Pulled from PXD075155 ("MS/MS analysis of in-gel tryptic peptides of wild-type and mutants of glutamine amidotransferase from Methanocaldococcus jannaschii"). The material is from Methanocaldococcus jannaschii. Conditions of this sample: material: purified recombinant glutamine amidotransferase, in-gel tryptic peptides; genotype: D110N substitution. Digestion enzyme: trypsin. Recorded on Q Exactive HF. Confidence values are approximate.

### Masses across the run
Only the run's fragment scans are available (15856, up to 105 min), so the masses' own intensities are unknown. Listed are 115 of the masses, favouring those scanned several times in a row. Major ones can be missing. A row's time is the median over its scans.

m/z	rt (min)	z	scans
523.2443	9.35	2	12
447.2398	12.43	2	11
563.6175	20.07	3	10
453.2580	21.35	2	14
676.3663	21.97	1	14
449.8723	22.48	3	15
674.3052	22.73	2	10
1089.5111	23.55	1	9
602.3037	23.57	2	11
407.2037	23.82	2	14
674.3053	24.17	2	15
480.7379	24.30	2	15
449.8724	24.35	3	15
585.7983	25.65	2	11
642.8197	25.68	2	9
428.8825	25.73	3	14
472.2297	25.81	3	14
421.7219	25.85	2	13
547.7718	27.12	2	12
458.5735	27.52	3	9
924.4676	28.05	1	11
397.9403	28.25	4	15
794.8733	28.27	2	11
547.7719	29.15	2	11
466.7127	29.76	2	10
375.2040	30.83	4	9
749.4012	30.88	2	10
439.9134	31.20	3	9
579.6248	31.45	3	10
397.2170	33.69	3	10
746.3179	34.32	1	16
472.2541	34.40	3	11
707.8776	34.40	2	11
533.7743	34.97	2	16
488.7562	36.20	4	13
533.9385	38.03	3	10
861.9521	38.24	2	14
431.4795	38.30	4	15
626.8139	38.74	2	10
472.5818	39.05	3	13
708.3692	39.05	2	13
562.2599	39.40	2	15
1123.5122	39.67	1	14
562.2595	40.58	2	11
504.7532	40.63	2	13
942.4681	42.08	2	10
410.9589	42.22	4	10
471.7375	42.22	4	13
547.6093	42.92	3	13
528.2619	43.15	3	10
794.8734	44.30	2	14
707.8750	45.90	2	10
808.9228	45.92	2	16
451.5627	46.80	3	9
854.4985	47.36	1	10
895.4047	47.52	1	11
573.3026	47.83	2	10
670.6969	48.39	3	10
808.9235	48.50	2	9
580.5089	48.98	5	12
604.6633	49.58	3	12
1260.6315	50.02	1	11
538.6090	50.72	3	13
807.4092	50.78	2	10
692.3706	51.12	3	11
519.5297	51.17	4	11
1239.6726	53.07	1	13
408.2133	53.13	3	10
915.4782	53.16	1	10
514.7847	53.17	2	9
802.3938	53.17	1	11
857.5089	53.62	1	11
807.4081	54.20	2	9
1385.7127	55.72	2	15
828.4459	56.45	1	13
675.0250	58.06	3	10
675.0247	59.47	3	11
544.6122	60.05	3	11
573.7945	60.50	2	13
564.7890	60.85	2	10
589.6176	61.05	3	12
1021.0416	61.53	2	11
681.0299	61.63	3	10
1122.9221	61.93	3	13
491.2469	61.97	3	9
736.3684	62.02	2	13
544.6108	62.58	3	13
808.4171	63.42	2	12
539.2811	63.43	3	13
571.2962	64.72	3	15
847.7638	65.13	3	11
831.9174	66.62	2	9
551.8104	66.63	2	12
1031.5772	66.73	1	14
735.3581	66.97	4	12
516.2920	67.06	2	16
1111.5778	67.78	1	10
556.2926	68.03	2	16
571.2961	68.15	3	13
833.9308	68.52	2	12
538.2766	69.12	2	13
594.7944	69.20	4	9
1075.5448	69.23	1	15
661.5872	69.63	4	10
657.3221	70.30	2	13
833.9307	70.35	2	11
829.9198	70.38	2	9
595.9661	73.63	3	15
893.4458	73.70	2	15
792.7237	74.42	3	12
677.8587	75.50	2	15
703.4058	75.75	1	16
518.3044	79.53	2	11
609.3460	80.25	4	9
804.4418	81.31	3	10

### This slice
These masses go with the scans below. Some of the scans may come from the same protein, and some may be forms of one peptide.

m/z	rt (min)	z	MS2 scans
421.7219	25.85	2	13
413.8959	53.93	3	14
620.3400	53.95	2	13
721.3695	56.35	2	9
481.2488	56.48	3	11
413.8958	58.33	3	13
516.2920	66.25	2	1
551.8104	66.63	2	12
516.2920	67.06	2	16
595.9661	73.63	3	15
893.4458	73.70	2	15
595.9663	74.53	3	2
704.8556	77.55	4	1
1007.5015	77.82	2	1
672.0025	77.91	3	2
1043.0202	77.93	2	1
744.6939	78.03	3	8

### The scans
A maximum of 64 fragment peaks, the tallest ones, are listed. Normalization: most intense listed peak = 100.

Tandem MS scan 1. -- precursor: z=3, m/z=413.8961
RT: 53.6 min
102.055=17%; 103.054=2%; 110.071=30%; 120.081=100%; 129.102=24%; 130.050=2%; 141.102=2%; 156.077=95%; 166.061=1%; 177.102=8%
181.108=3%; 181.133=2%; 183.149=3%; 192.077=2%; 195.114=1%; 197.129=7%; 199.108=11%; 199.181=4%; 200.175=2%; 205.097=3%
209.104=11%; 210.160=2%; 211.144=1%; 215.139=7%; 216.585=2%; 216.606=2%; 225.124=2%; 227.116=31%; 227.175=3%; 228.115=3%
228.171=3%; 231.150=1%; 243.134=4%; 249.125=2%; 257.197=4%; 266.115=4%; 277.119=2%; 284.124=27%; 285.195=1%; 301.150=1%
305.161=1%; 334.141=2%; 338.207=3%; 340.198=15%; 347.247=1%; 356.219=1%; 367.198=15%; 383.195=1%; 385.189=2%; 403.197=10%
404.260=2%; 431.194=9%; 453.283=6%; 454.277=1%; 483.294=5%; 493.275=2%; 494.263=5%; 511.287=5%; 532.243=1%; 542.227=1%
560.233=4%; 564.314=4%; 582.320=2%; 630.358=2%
Peak annotations:
- 156.077: y1 +H
- 227.116: y2 +A
- 340.198: y3 +L
- 453.283: y4 +I
- 582.320: y5 +E
- 228.171: b2 +KV
- 511.287: b5 +PEG
- 209.104: y2-H2O
- 564.314: y5-H2O
- 210.160: b2-H2O
- 211.144: b2-NH3
- 493.275: b5-H2O
- 494.263: b5-NH3
- 200.175: a2
- 483.294: a5
- 177.102: GF-CO internal
- 197.129: VP internal
- 199.181: IL-CO internal
- 205.097: GF internal
- 215.139: EI-CO internal
- 225.124: EI-H2O internal
- 227.175: IL internal
- 243.134: EI internal
- 249.125: FE-CO internal
- 266.115: PEG-H2O internal
- 277.119: FE internal
- 284.124: PEG internal
- 334.141: EGF internal
- 338.207: EIL-H2O internal
- 356.219: EIL internal
- 383.195: VPEG internal
- 431.194: PEGF internal
- 560.233: PEGFE internal
- 102.055: immonium E
- 110.071: immonium H
- 120.081: immonium F
Best match: KVPEGFEILAH
How sure: 0.99

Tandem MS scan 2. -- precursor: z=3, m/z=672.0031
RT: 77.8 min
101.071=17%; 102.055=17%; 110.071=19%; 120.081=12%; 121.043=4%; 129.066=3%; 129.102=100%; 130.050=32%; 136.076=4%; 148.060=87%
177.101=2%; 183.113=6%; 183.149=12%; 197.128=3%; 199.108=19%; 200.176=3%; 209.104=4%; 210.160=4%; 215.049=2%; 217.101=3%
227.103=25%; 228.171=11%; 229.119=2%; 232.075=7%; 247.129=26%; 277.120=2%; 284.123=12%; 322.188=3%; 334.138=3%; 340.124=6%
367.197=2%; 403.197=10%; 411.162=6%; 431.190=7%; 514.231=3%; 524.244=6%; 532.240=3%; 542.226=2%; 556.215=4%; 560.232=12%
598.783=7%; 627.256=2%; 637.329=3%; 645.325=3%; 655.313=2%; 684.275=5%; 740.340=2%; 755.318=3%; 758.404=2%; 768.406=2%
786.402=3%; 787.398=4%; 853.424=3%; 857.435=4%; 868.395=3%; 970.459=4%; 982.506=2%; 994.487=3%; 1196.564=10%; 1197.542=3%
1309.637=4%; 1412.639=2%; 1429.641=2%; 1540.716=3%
Peak annotations:
- 148.060: y1 +E
- 247.129: y2 +V
- 228.171: b2 +KV
- 787.398: b7
- 130.050: y1-H2O
- 229.119: y2-H2O
- 210.160: b2-H2O
- 200.176: a2
- 284.123: PEG internal
- 322.188: LAH internal
- 334.138: EGF internal
- 340.124: HSD internal
- 411.162: AHSD internal
- 431.190: PEGF internal
- 560.232: PEGFE internal
- 101.071: immonium Q
- 102.055: immonium E
- 110.071: immonium H
- 120.081: immonium F
Best match: KVPEGFEILAHSDICQVE
How sure: 0.60

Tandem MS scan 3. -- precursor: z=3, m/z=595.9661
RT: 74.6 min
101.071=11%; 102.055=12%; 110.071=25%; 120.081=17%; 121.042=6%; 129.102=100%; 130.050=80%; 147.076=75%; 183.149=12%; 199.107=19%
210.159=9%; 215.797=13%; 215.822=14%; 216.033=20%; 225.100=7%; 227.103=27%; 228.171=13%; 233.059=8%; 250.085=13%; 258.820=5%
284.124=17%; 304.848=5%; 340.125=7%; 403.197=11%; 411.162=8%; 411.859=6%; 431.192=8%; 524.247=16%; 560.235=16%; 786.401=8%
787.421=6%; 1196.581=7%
Peak annotations:
- 147.076: y1 +Q
- 250.085: y2 +C
- 228.171: b2 +KV
- 130.050: y1-NH3
- 233.059: y2-NH3
- 210.159: b2-H2O
- 284.124: PEG internal
- 340.125: HSD internal
- 411.162: AHSD internal
- 431.192: PEGF internal
- 560.235: PEGFE internal
- 101.071: immonium Q
- 102.055: immonium E
- 110.071: immonium H
- 120.081: immonium F
Best match: KVPEGFEILAHSDICQ
How sure: 0.60

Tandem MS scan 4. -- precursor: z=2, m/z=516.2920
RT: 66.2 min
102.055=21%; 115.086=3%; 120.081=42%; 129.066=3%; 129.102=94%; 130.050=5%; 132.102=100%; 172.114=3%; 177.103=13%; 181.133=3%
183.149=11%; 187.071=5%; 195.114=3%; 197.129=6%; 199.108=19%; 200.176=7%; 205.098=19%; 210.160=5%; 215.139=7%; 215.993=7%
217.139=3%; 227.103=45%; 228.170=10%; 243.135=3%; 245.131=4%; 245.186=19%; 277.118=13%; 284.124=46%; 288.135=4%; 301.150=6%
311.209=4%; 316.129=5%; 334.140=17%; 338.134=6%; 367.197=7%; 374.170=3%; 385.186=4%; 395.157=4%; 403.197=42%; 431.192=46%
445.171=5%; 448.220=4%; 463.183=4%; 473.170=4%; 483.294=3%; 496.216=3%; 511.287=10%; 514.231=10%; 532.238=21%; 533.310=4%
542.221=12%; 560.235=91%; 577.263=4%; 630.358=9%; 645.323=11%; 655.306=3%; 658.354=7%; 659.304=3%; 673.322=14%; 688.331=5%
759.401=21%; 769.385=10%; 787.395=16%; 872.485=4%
Relative to scan 1, the neutral mass is about 208.10 Da lighter. The peaks in common include scan 1's b2 and b5. Shifted by that mass: scan 1's y3 to 132.102 (y1 here), y4 to 245.186 (y2 here).
Peak annotations:
- 132.102: y1 +L
- 245.186: y2 +I
- 228.170: b2 +KV
- 511.287: b5 +PEG
- 658.354: b6 +F
- 787.395: b7 +E
- 210.160: b2-H2O
- 769.385: b7-H2O
- 200.176: a2
- 483.294: a5
- 630.358: a6
- 759.401: a7
- 284.124: PEG internal
- 316.129: EGF-H2O internal
- 334.140: EGF internal
- 431.192: PEGF internal
- 463.183: EGFE internal
- 560.235: PEGFE internal
- 673.322: PEGFEI internal
- 102.055: immonium E
- 120.081: immonium F
Best match: KVPEGFEIL
How sure: 0.99

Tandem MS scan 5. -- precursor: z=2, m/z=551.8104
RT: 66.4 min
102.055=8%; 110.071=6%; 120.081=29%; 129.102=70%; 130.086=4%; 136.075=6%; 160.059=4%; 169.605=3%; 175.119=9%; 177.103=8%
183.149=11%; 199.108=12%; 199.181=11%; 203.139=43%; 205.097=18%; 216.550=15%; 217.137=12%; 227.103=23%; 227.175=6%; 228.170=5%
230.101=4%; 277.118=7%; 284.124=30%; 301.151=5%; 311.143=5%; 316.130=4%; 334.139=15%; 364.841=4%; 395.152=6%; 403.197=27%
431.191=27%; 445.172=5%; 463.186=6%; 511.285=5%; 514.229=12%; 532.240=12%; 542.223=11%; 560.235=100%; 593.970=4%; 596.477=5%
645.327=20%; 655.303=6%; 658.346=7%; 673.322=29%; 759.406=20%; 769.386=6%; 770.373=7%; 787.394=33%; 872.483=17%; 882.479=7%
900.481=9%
Relative to scan 4, this peptide measures about 71.04 Da heavier. Shared peaks include scan 4's b2, b5, b6 and b7. Moved by the same mass: scan 4's y1 to 203.139 (y2 here).
Peak annotations:
- 203.139: y2 +LA
- 228.170: b2 +KV
- 511.285: b5 +PEG
- 658.346: b6 +F
- 787.394: b7 +E
- 900.481: b8 +I
- 769.386: b7-H2O
- 770.373: b7-NH3
- 882.479: b8-H2O
- 759.406: a7
- 872.483: a8
- 102.055: immonium E
- 120.081: immonium F
Best match: KVPEGFEILA
How sure: 0.99

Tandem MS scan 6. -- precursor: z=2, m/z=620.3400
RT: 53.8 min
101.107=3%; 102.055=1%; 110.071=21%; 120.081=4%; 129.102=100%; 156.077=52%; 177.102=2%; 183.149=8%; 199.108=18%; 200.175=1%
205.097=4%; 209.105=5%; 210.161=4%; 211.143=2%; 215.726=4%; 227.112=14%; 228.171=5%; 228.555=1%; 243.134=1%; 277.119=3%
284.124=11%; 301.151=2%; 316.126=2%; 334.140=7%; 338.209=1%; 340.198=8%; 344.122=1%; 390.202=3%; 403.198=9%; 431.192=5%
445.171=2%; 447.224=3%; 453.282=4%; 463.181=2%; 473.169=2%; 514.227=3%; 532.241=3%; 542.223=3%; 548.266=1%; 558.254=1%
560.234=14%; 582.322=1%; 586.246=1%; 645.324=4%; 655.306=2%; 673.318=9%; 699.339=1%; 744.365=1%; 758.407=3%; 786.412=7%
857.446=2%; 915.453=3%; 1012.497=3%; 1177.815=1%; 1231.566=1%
The same neutral mass as scan 1, in a different charge state and at about the same time. Shared peaks include that scan's b2, y1, y2, y3, y4 and y5.
Peak annotations:
- 156.077: y1 +H
- 227.112: y2 +A
- 340.198: y3 +L
- 453.282: y4 +I
- 582.322: y5 +E
- 786.412: y7 +GF
- 915.453: y8 +E
- 1012.497: y9 +P
- 228.171: b2 +KV
- 210.161: b2-H2O
- 211.143: b2-NH3
- 101.107: a1
- 200.175: a2
- 284.124: PEG internal
- 316.126: EGF-H2O internal
- 334.140: EGF internal
- 390.202: FEI internal
- 431.192: PEGF internal
- 447.224: GFEI internal
- 463.181: EGFE internal
- 560.234: PEGFE internal
- 673.318: PEGFEI internal
- 102.055: immonium E
- 110.071: immonium H
- 120.081: immonium F
Best match: KVPEGFEILAH
How sure: 0.99

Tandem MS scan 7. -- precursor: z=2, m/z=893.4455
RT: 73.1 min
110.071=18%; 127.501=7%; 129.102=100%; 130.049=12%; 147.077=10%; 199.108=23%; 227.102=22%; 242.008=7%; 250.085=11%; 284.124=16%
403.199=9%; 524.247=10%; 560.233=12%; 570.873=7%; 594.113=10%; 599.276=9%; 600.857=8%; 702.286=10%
Peak annotations:
- 147.077: y1 +Q
- 250.085: y2 +C
- 702.286: y6
- 130.049: y1-NH3
- 284.124: PEG internal
- 560.233: PEGFE internal
- 110.071: immonium H
Best match: KVPEGFEILAHSDICQ
How sure: 0.60

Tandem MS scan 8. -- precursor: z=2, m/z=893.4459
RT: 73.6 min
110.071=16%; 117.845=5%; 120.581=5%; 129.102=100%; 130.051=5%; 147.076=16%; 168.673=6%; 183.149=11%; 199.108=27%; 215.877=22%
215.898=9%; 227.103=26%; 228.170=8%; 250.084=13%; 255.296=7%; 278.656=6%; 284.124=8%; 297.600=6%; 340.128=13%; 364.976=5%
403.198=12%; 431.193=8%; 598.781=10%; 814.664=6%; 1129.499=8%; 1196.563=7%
Peak annotations:
- 147.076: y1 +Q
- 250.084: y2 +C
- 228.170: b2 +KV
- 130.051: y1-NH3
- 110.071: immonium H
Best match: KVPEGFEILAHSDICQ
How sure: 0.60

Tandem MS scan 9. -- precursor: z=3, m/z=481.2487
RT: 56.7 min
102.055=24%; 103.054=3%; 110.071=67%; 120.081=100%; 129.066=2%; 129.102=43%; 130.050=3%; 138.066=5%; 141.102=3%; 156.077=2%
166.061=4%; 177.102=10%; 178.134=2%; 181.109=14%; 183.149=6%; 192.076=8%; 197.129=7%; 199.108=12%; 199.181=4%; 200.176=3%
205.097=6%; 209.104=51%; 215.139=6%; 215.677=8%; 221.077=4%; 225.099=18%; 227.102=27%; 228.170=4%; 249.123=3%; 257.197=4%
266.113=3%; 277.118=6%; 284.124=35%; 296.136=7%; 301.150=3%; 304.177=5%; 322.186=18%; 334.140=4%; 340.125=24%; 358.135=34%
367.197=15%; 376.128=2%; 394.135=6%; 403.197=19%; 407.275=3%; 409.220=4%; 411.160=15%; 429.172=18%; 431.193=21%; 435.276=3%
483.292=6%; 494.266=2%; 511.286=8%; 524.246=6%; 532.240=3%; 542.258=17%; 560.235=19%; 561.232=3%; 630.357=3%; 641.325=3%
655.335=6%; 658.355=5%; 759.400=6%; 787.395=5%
Relative to scan 1, this peptide measures about 202.06 Da heavier. Recurring here: that scan's b2 and b5. Moved by the same mass: that scan's y1 to 358.135 (y3 here), y2 to 429.172 (y4 here), y3 to 542.258 (y5 here), y4 to 655.335 (y6 here).
Peak annotations:
- 221.077: y2 +SD
- 358.135: y3 +H
- 429.172: y4 +A
- 542.258: y5 +L
- 655.335: y6 +I
- 228.170: b2 +KV
- 511.286: b5 +PEG
- 658.355: b6 +F
- 787.395: b7 +E
- 340.125: y3-H2O
- 411.160: y4-H2O
- 524.246: y5-H2O
- 641.325: b6-NH3
- 200.176: a2
- 483.292: a5
- 630.357: a6
- 759.400: a7
- 177.102: GF-CO internal
- 181.109: AH-CO internal
- 197.129: VP internal
- 199.108: PE-CO internal
- 205.097: GF internal
- 209.104: AH internal
- 225.099: HS internal
- 227.102: PE internal
- 249.123: FE-CO internal
- 266.113: PEG-H2O internal
- 277.118: FE internal
- 284.124: PEG internal
- 296.136: AHS internal
- 322.186: LAH internal
- 334.140: EGF internal
- 409.220: LAHS internal
- 431.193: PEGF internal
- 560.235: PEGFE internal
- 102.055: immonium E
- 110.071: immonium H
- 120.081: immonium F
Best match: KVPEGFEILAHSD
How sure: 0.99

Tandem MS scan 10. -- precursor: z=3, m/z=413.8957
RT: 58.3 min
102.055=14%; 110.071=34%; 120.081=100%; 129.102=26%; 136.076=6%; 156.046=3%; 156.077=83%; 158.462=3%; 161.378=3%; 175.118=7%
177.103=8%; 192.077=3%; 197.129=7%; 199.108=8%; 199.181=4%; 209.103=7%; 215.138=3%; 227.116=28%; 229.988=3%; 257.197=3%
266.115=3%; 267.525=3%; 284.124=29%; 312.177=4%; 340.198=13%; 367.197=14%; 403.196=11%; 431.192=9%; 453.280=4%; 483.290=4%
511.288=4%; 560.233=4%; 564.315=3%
Same neutral mass as scan 6, at another charge, but 5 min later. Shared peaks include scan 6's y1, y2, y3 and y4.
Peak annotations:
- 156.077: y1 +H
- 227.116: y2 +A
- 340.198: y3 +L
- 453.280: y4 +I
- 511.288: b5
- 209.103: y2-H2O
- 564.315: y5-H2O
- 483.290: a5
- 197.129: VP internal
- 266.115: PEG-H2O internal
- 284.124: PEG internal
- 431.192: PEGF internal
- 560.233: PEGFE internal
- 102.055: immonium E
- 110.071: immonium H
- 120.081: immonium F
Best match: KVPEGFEILAH
How sure: 0.99

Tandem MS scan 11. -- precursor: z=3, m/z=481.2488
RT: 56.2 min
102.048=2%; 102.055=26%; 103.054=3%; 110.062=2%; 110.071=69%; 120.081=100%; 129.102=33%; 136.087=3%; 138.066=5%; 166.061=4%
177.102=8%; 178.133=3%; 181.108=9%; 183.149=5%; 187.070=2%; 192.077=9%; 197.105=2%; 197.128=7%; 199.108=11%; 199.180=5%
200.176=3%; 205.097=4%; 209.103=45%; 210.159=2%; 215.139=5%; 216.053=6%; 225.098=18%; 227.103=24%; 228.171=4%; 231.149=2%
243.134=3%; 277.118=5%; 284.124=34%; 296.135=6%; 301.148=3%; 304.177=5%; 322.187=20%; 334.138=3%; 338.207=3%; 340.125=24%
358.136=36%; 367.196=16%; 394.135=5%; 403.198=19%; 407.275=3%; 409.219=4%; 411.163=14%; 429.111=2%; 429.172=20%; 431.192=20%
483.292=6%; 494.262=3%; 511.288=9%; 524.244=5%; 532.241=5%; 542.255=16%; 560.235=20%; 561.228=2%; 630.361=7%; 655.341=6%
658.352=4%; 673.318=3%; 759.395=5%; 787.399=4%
The same precursor as scan 9. Recurring here: scan 9's b2, b5, b6, b7, y3, y4, y5 and y6.
Peak annotations:
- 358.136: y3 +HSD
- 429.172: y4 +A
- 542.255: y5 +L
- 655.341: y6 +I
- 228.171: b2 +KV
- 511.288: b5 +PEG
- 658.352: b6 +F
- 787.399: b7 +E
- 340.125: y3-H2O
- 411.163: y4-H2O
- 524.244: y5-H2O
- 210.159: b2-H2O
- 494.262: b5-NH3
- 200.176: a2
- 483.292: a5
- 630.361: a6
- 177.102: GF-CO internal
- 181.108: AH-CO internal
- 187.070: EG internal
- 197.105: HS-CO internal
- 197.128: VP internal
- 199.108: PE-CO internal
- 205.097: GF internal
- 209.103: AH internal
- 215.139: EI-CO internal
- 225.098: HS internal
- 227.103: PE internal
- 243.134: EI internal
- 277.118: FE internal
- 284.124: PEG internal
- 296.135: AHS internal
- 322.187: LAH internal
- 334.138: EGF internal
- 409.219: LAHS internal
- 431.192: PEGF internal
- 560.235: PEGFE internal
- 673.318: PEGFEI internal
- 102.055: immonium E
- 110.071: immonium H
- 120.081: immonium F
Best match: KVPEGFEILAHSD
How sure: 0.99

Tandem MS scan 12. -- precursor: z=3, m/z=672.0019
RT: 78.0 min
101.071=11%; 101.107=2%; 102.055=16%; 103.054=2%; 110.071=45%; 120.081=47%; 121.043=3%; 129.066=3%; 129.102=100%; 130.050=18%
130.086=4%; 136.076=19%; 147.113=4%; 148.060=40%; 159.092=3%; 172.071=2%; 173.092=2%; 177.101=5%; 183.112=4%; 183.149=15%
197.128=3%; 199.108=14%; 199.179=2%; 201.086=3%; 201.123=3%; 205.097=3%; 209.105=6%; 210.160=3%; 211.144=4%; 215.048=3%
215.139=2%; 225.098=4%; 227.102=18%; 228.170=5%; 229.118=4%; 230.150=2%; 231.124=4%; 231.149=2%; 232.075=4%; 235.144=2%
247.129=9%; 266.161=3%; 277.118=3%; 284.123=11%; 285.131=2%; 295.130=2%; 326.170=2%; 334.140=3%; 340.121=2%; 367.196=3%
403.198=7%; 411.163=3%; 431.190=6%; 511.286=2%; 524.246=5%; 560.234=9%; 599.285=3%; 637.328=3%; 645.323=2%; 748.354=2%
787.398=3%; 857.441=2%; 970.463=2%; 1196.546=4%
Relative to scan 11, this peptide measures about 572.26 Da heavier. Shared peaks include scan 11's b2, b5 and b7.
Peak annotations:
- 148.060: y1 +E
- 247.129: y2 +V
- 228.170: b2 +KV
- 511.286: b5 +PEG
- 787.398: b7 +FE
- 130.050: y1-H2O
- 229.118: y2-H2O
- 210.160: b2-H2O
- 211.144: b2-NH3
- 101.107: a1
- 284.123: PEG internal
- 326.170: VPE internal
- 334.140: EGF internal
- 411.163: AHSD internal
- 431.190: PEGF internal
- 560.234: PEGFE internal
- 101.071: immonium Q
- 102.055: immonium E
- 110.071: immonium H
- 120.081: immonium F
Best match: KVPEGFEILAHSDICQVE
How sure: 0.85

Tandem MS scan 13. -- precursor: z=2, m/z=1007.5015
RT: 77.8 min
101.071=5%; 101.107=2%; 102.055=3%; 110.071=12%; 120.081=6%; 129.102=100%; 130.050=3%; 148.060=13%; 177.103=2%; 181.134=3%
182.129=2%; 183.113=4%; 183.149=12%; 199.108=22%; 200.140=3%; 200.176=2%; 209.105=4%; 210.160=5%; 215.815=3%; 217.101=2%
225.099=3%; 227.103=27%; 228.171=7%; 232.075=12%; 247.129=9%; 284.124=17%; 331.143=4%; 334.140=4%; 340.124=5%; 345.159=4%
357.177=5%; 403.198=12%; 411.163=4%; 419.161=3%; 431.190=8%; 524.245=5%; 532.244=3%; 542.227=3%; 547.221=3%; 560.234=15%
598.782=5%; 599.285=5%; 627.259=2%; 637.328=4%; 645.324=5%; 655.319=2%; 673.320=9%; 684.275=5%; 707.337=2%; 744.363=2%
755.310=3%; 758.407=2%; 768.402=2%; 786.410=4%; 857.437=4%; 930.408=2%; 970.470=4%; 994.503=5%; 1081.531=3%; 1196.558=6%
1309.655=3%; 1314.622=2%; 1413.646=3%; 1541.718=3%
The same neutral mass as scan 12, at another charge and at about the same time. Recurring here: that scan's b2, y1 and y2.
Peak annotations:
- 148.060: y1 +E
- 247.129: y2 +V
- 930.408: y8
- 228.171: b2 +KV
- 130.050: y1-H2O
- 357.177: y3-H2O
- 210.160: b2-H2O
- 101.107: a1
- 200.176: a2
- 101.071: immonium Q
- 102.055: immonium E
- 110.071: immonium H
- 120.081: immonium F
Best match: KVPEGFEILAHSDICQVE
How sure: 0.60

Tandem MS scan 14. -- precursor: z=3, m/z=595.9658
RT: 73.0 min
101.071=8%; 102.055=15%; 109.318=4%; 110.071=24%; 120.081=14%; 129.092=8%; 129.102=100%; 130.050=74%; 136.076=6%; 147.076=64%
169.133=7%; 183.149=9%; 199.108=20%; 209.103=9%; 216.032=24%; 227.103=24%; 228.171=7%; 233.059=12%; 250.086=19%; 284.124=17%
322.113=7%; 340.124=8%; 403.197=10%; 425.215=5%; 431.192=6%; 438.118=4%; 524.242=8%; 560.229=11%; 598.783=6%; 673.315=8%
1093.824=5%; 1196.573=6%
Peak annotations:
- 147.076: y1 +Q
- 250.086: y2 +C
- 228.171: b2 +KV
- 130.050: y1-NH3
- 233.059: y2-NH3
- 284.124: PEG internal
- 322.113: HSD-H2O internal
- 340.124: HSD internal
- 431.192: PEGF internal
- 673.315: PEGFEI internal
- 101.071: immonium Q
- 102.055: immonium E
- 110.071: immonium H
- 120.081: immonium F
Best match: KVPEGFEILAHSDICQ
How sure: 0.60

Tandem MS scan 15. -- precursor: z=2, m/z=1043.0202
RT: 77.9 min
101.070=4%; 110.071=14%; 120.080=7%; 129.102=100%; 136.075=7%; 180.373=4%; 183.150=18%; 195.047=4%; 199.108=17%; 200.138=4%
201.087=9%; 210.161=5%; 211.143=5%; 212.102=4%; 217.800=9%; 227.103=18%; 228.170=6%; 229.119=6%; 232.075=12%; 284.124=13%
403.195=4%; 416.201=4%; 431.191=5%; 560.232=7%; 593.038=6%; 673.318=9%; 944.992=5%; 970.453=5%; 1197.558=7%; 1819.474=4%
Peak annotations:
- 228.170: b2 +KV
- 201.087: y2-H2O
- 970.453: y18-NH3++
- 210.161: b2-H2O
- 211.143: b2-NH3
- 101.070: immonium Q
- 110.071: immonium H
- 120.080: immonium F
Best match: KVPEGFEILAHSDICQVEA
How sure: 0.60

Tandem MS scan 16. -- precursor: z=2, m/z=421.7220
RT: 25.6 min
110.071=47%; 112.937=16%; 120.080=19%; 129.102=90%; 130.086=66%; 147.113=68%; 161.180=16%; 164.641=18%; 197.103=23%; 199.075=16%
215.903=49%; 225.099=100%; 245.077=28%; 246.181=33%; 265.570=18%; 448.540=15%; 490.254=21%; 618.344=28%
Peak annotations:
- 147.113: y1 +K
- 246.181: y2 +V
- 490.254: y4 +DE
- 618.344: y5 +K
- 225.099: b2 +SH
- 129.102: y1-H2O
- 130.086: y1-NH3
- 197.103: a2
- 245.077: DE internal
- 110.071: immonium H
Best match: SHKDEVK
How sure: 0.98

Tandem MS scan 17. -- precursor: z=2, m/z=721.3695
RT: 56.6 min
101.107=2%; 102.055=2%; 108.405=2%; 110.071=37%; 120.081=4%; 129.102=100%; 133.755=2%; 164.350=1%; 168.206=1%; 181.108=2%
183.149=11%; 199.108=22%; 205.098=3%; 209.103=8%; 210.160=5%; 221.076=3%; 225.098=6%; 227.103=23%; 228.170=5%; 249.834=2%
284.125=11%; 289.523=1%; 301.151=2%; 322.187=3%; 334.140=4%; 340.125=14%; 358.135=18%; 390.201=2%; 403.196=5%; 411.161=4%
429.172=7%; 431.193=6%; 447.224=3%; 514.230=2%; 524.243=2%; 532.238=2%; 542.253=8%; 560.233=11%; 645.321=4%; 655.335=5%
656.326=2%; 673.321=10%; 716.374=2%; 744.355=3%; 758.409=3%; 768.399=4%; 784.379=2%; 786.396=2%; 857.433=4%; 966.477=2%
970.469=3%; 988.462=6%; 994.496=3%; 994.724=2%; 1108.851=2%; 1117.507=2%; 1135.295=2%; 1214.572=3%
The same neutral mass as scan 11, in a different charge state and at about the same time. Recurring here: that scan's b2, y3, y4, y5 and y6.
Peak annotations:
- 221.076: y2 +SD
- 358.135: y3 +H
- 429.172: y4 +A
- 542.253: y5 +L
- 655.335: y6 +I
- 784.379: y7 +E
- 988.462: y9 +GF
- 1117.507: y10 +E
- 1214.572: y11 +P
- 228.170: b2 +KV
- 340.125: y3-H2O
- 411.161: y4-H2O
- 524.243: y5-H2O
- 970.469: y9-H2O
- 210.160: b2-H2O
- 101.107: a1
- 284.125: PEG internal
- 322.187: LAH internal
- 334.140: EGF internal
- 390.201: FEI internal
- 431.193: PEGF internal
- 447.224: GFEI internal
- 560.233: PEGFE internal
- 102.055: immonium E
- 110.071: immonium H
- 120.081: immonium F
Best match: KVPEGFEILAHSD
How sure: 0.99

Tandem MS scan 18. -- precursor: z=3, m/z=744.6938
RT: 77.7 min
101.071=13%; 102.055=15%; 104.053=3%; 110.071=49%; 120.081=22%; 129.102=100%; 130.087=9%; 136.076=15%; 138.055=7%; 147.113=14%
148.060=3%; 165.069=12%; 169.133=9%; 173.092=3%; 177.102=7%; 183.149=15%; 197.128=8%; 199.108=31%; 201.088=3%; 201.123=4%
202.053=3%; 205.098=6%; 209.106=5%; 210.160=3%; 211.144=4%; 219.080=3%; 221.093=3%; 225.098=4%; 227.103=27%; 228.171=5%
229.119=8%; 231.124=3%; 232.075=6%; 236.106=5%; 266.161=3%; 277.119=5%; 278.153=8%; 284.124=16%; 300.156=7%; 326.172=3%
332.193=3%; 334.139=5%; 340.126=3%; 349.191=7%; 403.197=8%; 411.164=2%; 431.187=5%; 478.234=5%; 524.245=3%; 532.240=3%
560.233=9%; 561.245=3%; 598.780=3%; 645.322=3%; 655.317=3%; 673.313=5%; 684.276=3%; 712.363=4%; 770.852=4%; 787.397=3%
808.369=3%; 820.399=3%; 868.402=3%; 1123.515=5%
Peak annotations: none
Best match: none found

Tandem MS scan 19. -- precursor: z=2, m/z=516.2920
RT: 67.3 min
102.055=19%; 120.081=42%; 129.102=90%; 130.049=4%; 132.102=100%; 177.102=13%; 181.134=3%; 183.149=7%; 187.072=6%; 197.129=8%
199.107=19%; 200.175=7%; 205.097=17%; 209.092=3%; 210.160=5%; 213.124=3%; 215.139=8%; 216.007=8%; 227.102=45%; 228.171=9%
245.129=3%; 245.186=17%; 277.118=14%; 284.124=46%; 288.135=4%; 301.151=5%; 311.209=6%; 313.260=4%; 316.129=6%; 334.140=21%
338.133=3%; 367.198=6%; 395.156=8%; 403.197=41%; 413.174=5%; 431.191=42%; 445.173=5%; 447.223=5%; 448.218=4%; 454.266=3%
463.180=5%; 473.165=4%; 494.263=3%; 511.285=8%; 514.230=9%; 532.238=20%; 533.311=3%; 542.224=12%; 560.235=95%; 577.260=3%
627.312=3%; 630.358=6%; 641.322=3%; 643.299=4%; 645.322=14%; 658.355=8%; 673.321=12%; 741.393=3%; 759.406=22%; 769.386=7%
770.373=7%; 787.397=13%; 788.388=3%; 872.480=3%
The same precursor as scan 4. The peaks in common include scan 4's b2, b5, b6, b7, y1 and y2.
Peak annotations:
- 132.102: y1 +L
- 245.186: y2 +I
- 228.171: b2 +KV
- 454.266: b4 +PE
- 511.285: b5 +G
- 658.355: b6 +F
- 787.397: b7 +E
- 210.160: b2-H2O
- 494.263: b5-NH3
- 769.386: b7-H2O
- 770.373: b7-NH3
- 200.175: a2
- 630.358: a6
- 759.406: a7
- 284.124: PEG internal
- 316.129: EGF-H2O internal
- 334.140: EGF internal
- 431.191: PEGF internal
- 447.223: GFEI internal
- 463.180: EGFE internal
- 560.235: PEGFE internal
- 673.321: PEGFEI internal
- 102.055: immonium E
- 120.081: immonium F
Best match: KVPEGFEIL
How sure: 0.99

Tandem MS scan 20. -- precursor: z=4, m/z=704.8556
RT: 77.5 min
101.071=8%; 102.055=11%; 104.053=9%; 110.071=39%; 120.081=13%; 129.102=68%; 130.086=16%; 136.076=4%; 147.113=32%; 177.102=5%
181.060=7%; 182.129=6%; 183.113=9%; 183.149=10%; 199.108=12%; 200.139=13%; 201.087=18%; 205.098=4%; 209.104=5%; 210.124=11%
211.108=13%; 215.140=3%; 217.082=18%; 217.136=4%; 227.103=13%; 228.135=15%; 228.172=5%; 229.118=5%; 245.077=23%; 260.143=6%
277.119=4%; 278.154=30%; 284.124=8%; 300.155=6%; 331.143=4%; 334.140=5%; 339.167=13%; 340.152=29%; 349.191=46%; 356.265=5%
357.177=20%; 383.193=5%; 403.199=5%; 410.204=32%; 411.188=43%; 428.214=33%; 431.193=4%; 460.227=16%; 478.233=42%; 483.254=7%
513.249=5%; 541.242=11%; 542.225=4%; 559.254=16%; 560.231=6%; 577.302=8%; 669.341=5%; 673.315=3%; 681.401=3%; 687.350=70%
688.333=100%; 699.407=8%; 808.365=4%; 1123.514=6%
Peak annotations:
- 147.113: y1 +K
- 278.154: y2 +M
- 349.191: y3 +A
- 478.233: y4 +E
- 577.302: y5 +V
- 808.365: y7 +CQ
- 1123.514: y10 +SDI
- 245.077: b2 +DE
- 699.407: b6
- 129.102: y1-H2O
- 130.086: y1-NH3
- 260.143: y2-H2O
- 460.227: y4-H2O
- 687.350: y6-H2O
- 688.333: y6-NH3
- 681.401: b6-H2O
- 483.254: b9-NH3++
- 217.082: a2
- 177.102: GF-CO internal
- 199.108: PE-CO internal
- 200.139: QV-CO internal
- 201.087: EA internal
- 205.098: GF internal
- 209.104: AH internal
- 211.108: EV-H2O internal
- 227.103: PE internal
- 228.135: QV internal
- 228.172: VK internal
- 229.118: EV internal
- 277.119: FE internal
- 284.124: PEG internal
- 300.155: VEA internal
- 331.143: CQV internal
- 334.140: EGF internal
- 339.167: QVE-H2O internal
- 356.265: VKK internal
- 357.177: QVE internal
- 383.193: VPEG internal
- 428.214: QVEA internal
- 431.193: PEGF internal
- 101.071: immonium Q
- 102.055: immonium E
- 104.053: immonium M
- 110.071: immonium H
- 120.081: immonium F
Best match: DEVKKVPEGFEILAHSDICQVEAMK at M+1
How sure: 0.90

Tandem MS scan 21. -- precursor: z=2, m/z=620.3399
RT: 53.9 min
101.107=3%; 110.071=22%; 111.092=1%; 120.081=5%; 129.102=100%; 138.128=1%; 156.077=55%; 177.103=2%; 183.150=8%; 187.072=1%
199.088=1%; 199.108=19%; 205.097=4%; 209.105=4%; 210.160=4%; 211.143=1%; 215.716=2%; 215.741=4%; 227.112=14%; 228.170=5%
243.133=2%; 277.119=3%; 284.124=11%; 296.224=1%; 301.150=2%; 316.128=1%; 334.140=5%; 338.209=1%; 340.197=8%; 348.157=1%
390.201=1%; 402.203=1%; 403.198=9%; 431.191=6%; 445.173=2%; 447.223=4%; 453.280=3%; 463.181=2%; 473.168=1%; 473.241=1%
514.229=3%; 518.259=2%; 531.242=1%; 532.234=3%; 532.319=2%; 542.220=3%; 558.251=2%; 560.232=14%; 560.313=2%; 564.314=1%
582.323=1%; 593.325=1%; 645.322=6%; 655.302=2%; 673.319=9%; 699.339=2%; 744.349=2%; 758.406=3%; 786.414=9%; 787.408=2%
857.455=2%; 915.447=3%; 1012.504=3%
The same neutral mass as scan 10, in a different charge state, but 4 min earlier. The peaks in common include scan 10's y1, y2, y3 and y4.
Peak annotations:
- 156.077: y1 +H
- 227.112: y2 +A
- 340.197: y3 +L
- 453.280: y4 +I
- 582.323: y5 +E
- 786.414: y7 +GF
- 915.447: y8 +E
- 1012.504: y9 +P
- 228.170: b2 +KV
- 787.408: b7
- 564.314: y5-H2O
- 210.160: b2-H2O
- 211.143: b2-NH3
- 101.107: a1
- 284.124: PEG internal
- 316.128: EGF-H2O internal
- 334.140: EGF internal
- 390.201: FEI internal
- 431.191: PEGF internal
- 447.223: GFEI internal
- 463.181: EGFE internal
- 560.232: PEGFE internal
- 673.319: PEGFEI internal
- 110.071: immonium H
- 120.081: immonium F
Best match: KVPEGFEILAH
How sure: 0.99

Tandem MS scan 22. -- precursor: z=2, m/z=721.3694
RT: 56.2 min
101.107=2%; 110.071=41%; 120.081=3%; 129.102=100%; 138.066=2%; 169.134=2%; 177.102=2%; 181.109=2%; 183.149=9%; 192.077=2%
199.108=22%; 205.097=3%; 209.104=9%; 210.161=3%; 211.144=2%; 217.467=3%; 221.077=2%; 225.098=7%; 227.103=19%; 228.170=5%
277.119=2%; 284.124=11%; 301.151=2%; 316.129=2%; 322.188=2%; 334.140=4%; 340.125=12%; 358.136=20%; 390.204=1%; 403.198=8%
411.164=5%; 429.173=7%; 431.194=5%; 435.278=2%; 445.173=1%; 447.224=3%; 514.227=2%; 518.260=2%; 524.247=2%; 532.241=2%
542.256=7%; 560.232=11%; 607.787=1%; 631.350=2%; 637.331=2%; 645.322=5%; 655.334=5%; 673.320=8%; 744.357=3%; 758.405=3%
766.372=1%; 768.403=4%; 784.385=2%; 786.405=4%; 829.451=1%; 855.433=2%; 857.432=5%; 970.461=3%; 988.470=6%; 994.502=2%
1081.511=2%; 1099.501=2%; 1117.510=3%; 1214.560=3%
Same neutral mass as scan 9, in a different charge state and at about the same time. Shared peaks include that scan's b2, y2, y3, y4, y5 and y6.
Peak annotations:
- 221.077: y2 +SD
- 358.136: y3 +H
- 429.173: y4 +A
- 542.256: y5 +L
- 655.334: y6 +I
- 784.385: y7 +E
- 988.470: y9 +GF
- 1117.510: y10 +E
- 1214.560: y11 +P
- 607.787: y11++
- 228.170: b2 +KV
- 340.125: y3-H2O
- 411.164: y4-H2O
- 524.247: y5-H2O
- 637.331: y6-H2O
- 766.372: y7-H2O
- 970.461: y9-H2O
- 1099.501: y10-H2O
- 210.161: b2-H2O
- 211.144: b2-NH3
- 101.107: a1
- 284.124: PEG internal
- 316.129: EGF-H2O internal
- 322.188: LAH internal
- 334.140: EGF internal
- 390.204: FEI internal
- 431.194: PEGF internal
- 447.224: GFEI internal
- 560.232: PEGFE internal
- 673.320: PEGFEI internal
- 110.071: immonium H
- 120.081: immonium F
Best match: KVPEGFEILAHSD
How sure: 0.99

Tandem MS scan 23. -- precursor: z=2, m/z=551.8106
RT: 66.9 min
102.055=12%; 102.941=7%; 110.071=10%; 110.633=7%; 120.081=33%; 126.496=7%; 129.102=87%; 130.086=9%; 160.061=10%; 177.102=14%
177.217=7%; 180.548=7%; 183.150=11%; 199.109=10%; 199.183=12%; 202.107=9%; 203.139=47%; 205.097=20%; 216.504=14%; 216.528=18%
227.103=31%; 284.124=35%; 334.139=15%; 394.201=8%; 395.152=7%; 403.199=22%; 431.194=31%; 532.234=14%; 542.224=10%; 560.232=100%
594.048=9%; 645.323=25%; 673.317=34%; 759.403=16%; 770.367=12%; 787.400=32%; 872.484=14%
Peak annotations:
- 203.139: y2 +LA
- 787.400: b7
- 394.201: b7++
- 770.367: b7-NH3
- 759.403: a7
- 102.055: immonium E
- 120.081: immonium F
Best match: KVPEGFEILA
How sure: 0.60

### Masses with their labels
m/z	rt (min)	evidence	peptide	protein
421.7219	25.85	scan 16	SHKDEVK	guaAA
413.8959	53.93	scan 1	KVPEGFEILAH	guaAA
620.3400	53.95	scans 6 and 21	KVPEGFEILAH	guaAA
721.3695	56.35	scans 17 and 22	KVPEGFEILAHSD	guaAA
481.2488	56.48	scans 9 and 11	KVPEGFEILAHSD	guaAA
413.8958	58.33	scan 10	KVPEGFEILAH	guaAA
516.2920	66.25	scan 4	KVPEGFEIL	guaAA
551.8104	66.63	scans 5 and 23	KVPEGFEILA	guaAA
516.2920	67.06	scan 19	KVPEGFEIL	guaAA
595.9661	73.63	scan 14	KVPEGFEILAHSDICQ (uncertain)	guaAA, if the peptide is right
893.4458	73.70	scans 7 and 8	KVPEGFEILAHSDICQ (uncertain)	guaAA, if the peptide is right
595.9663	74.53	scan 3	KVPEGFEILAHSDICQ (uncertain)	guaAA, if the peptide is right
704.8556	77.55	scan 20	DEVKKVPEGFEILAHSDICQVEAMK at M+1	guaAA
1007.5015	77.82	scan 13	KVPEGFEILAHSDICQVE (uncertain)	guaAA, if the peptide is right
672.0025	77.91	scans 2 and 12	KVPEGFEILAHSDICQVE	guaAA
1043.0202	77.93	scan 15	KVPEGFEILAHSDICQVEA (uncertain)	guaAA, if the peptide is right
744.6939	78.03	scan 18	unknown	-

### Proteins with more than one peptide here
- Scans 1, 4, 5, 6, 9, 10, 11, 12, 16, 17, 19, 20, 21 and 22: 7 peptides of GMP synthase [glutamine-hydrolyzing] subunit A (guaAA, Q58970). These scans cover residues 124-151 of its 188 residues. Scans 2, 3, 7, 8, 13, 14, 15 and 23 may belong here too.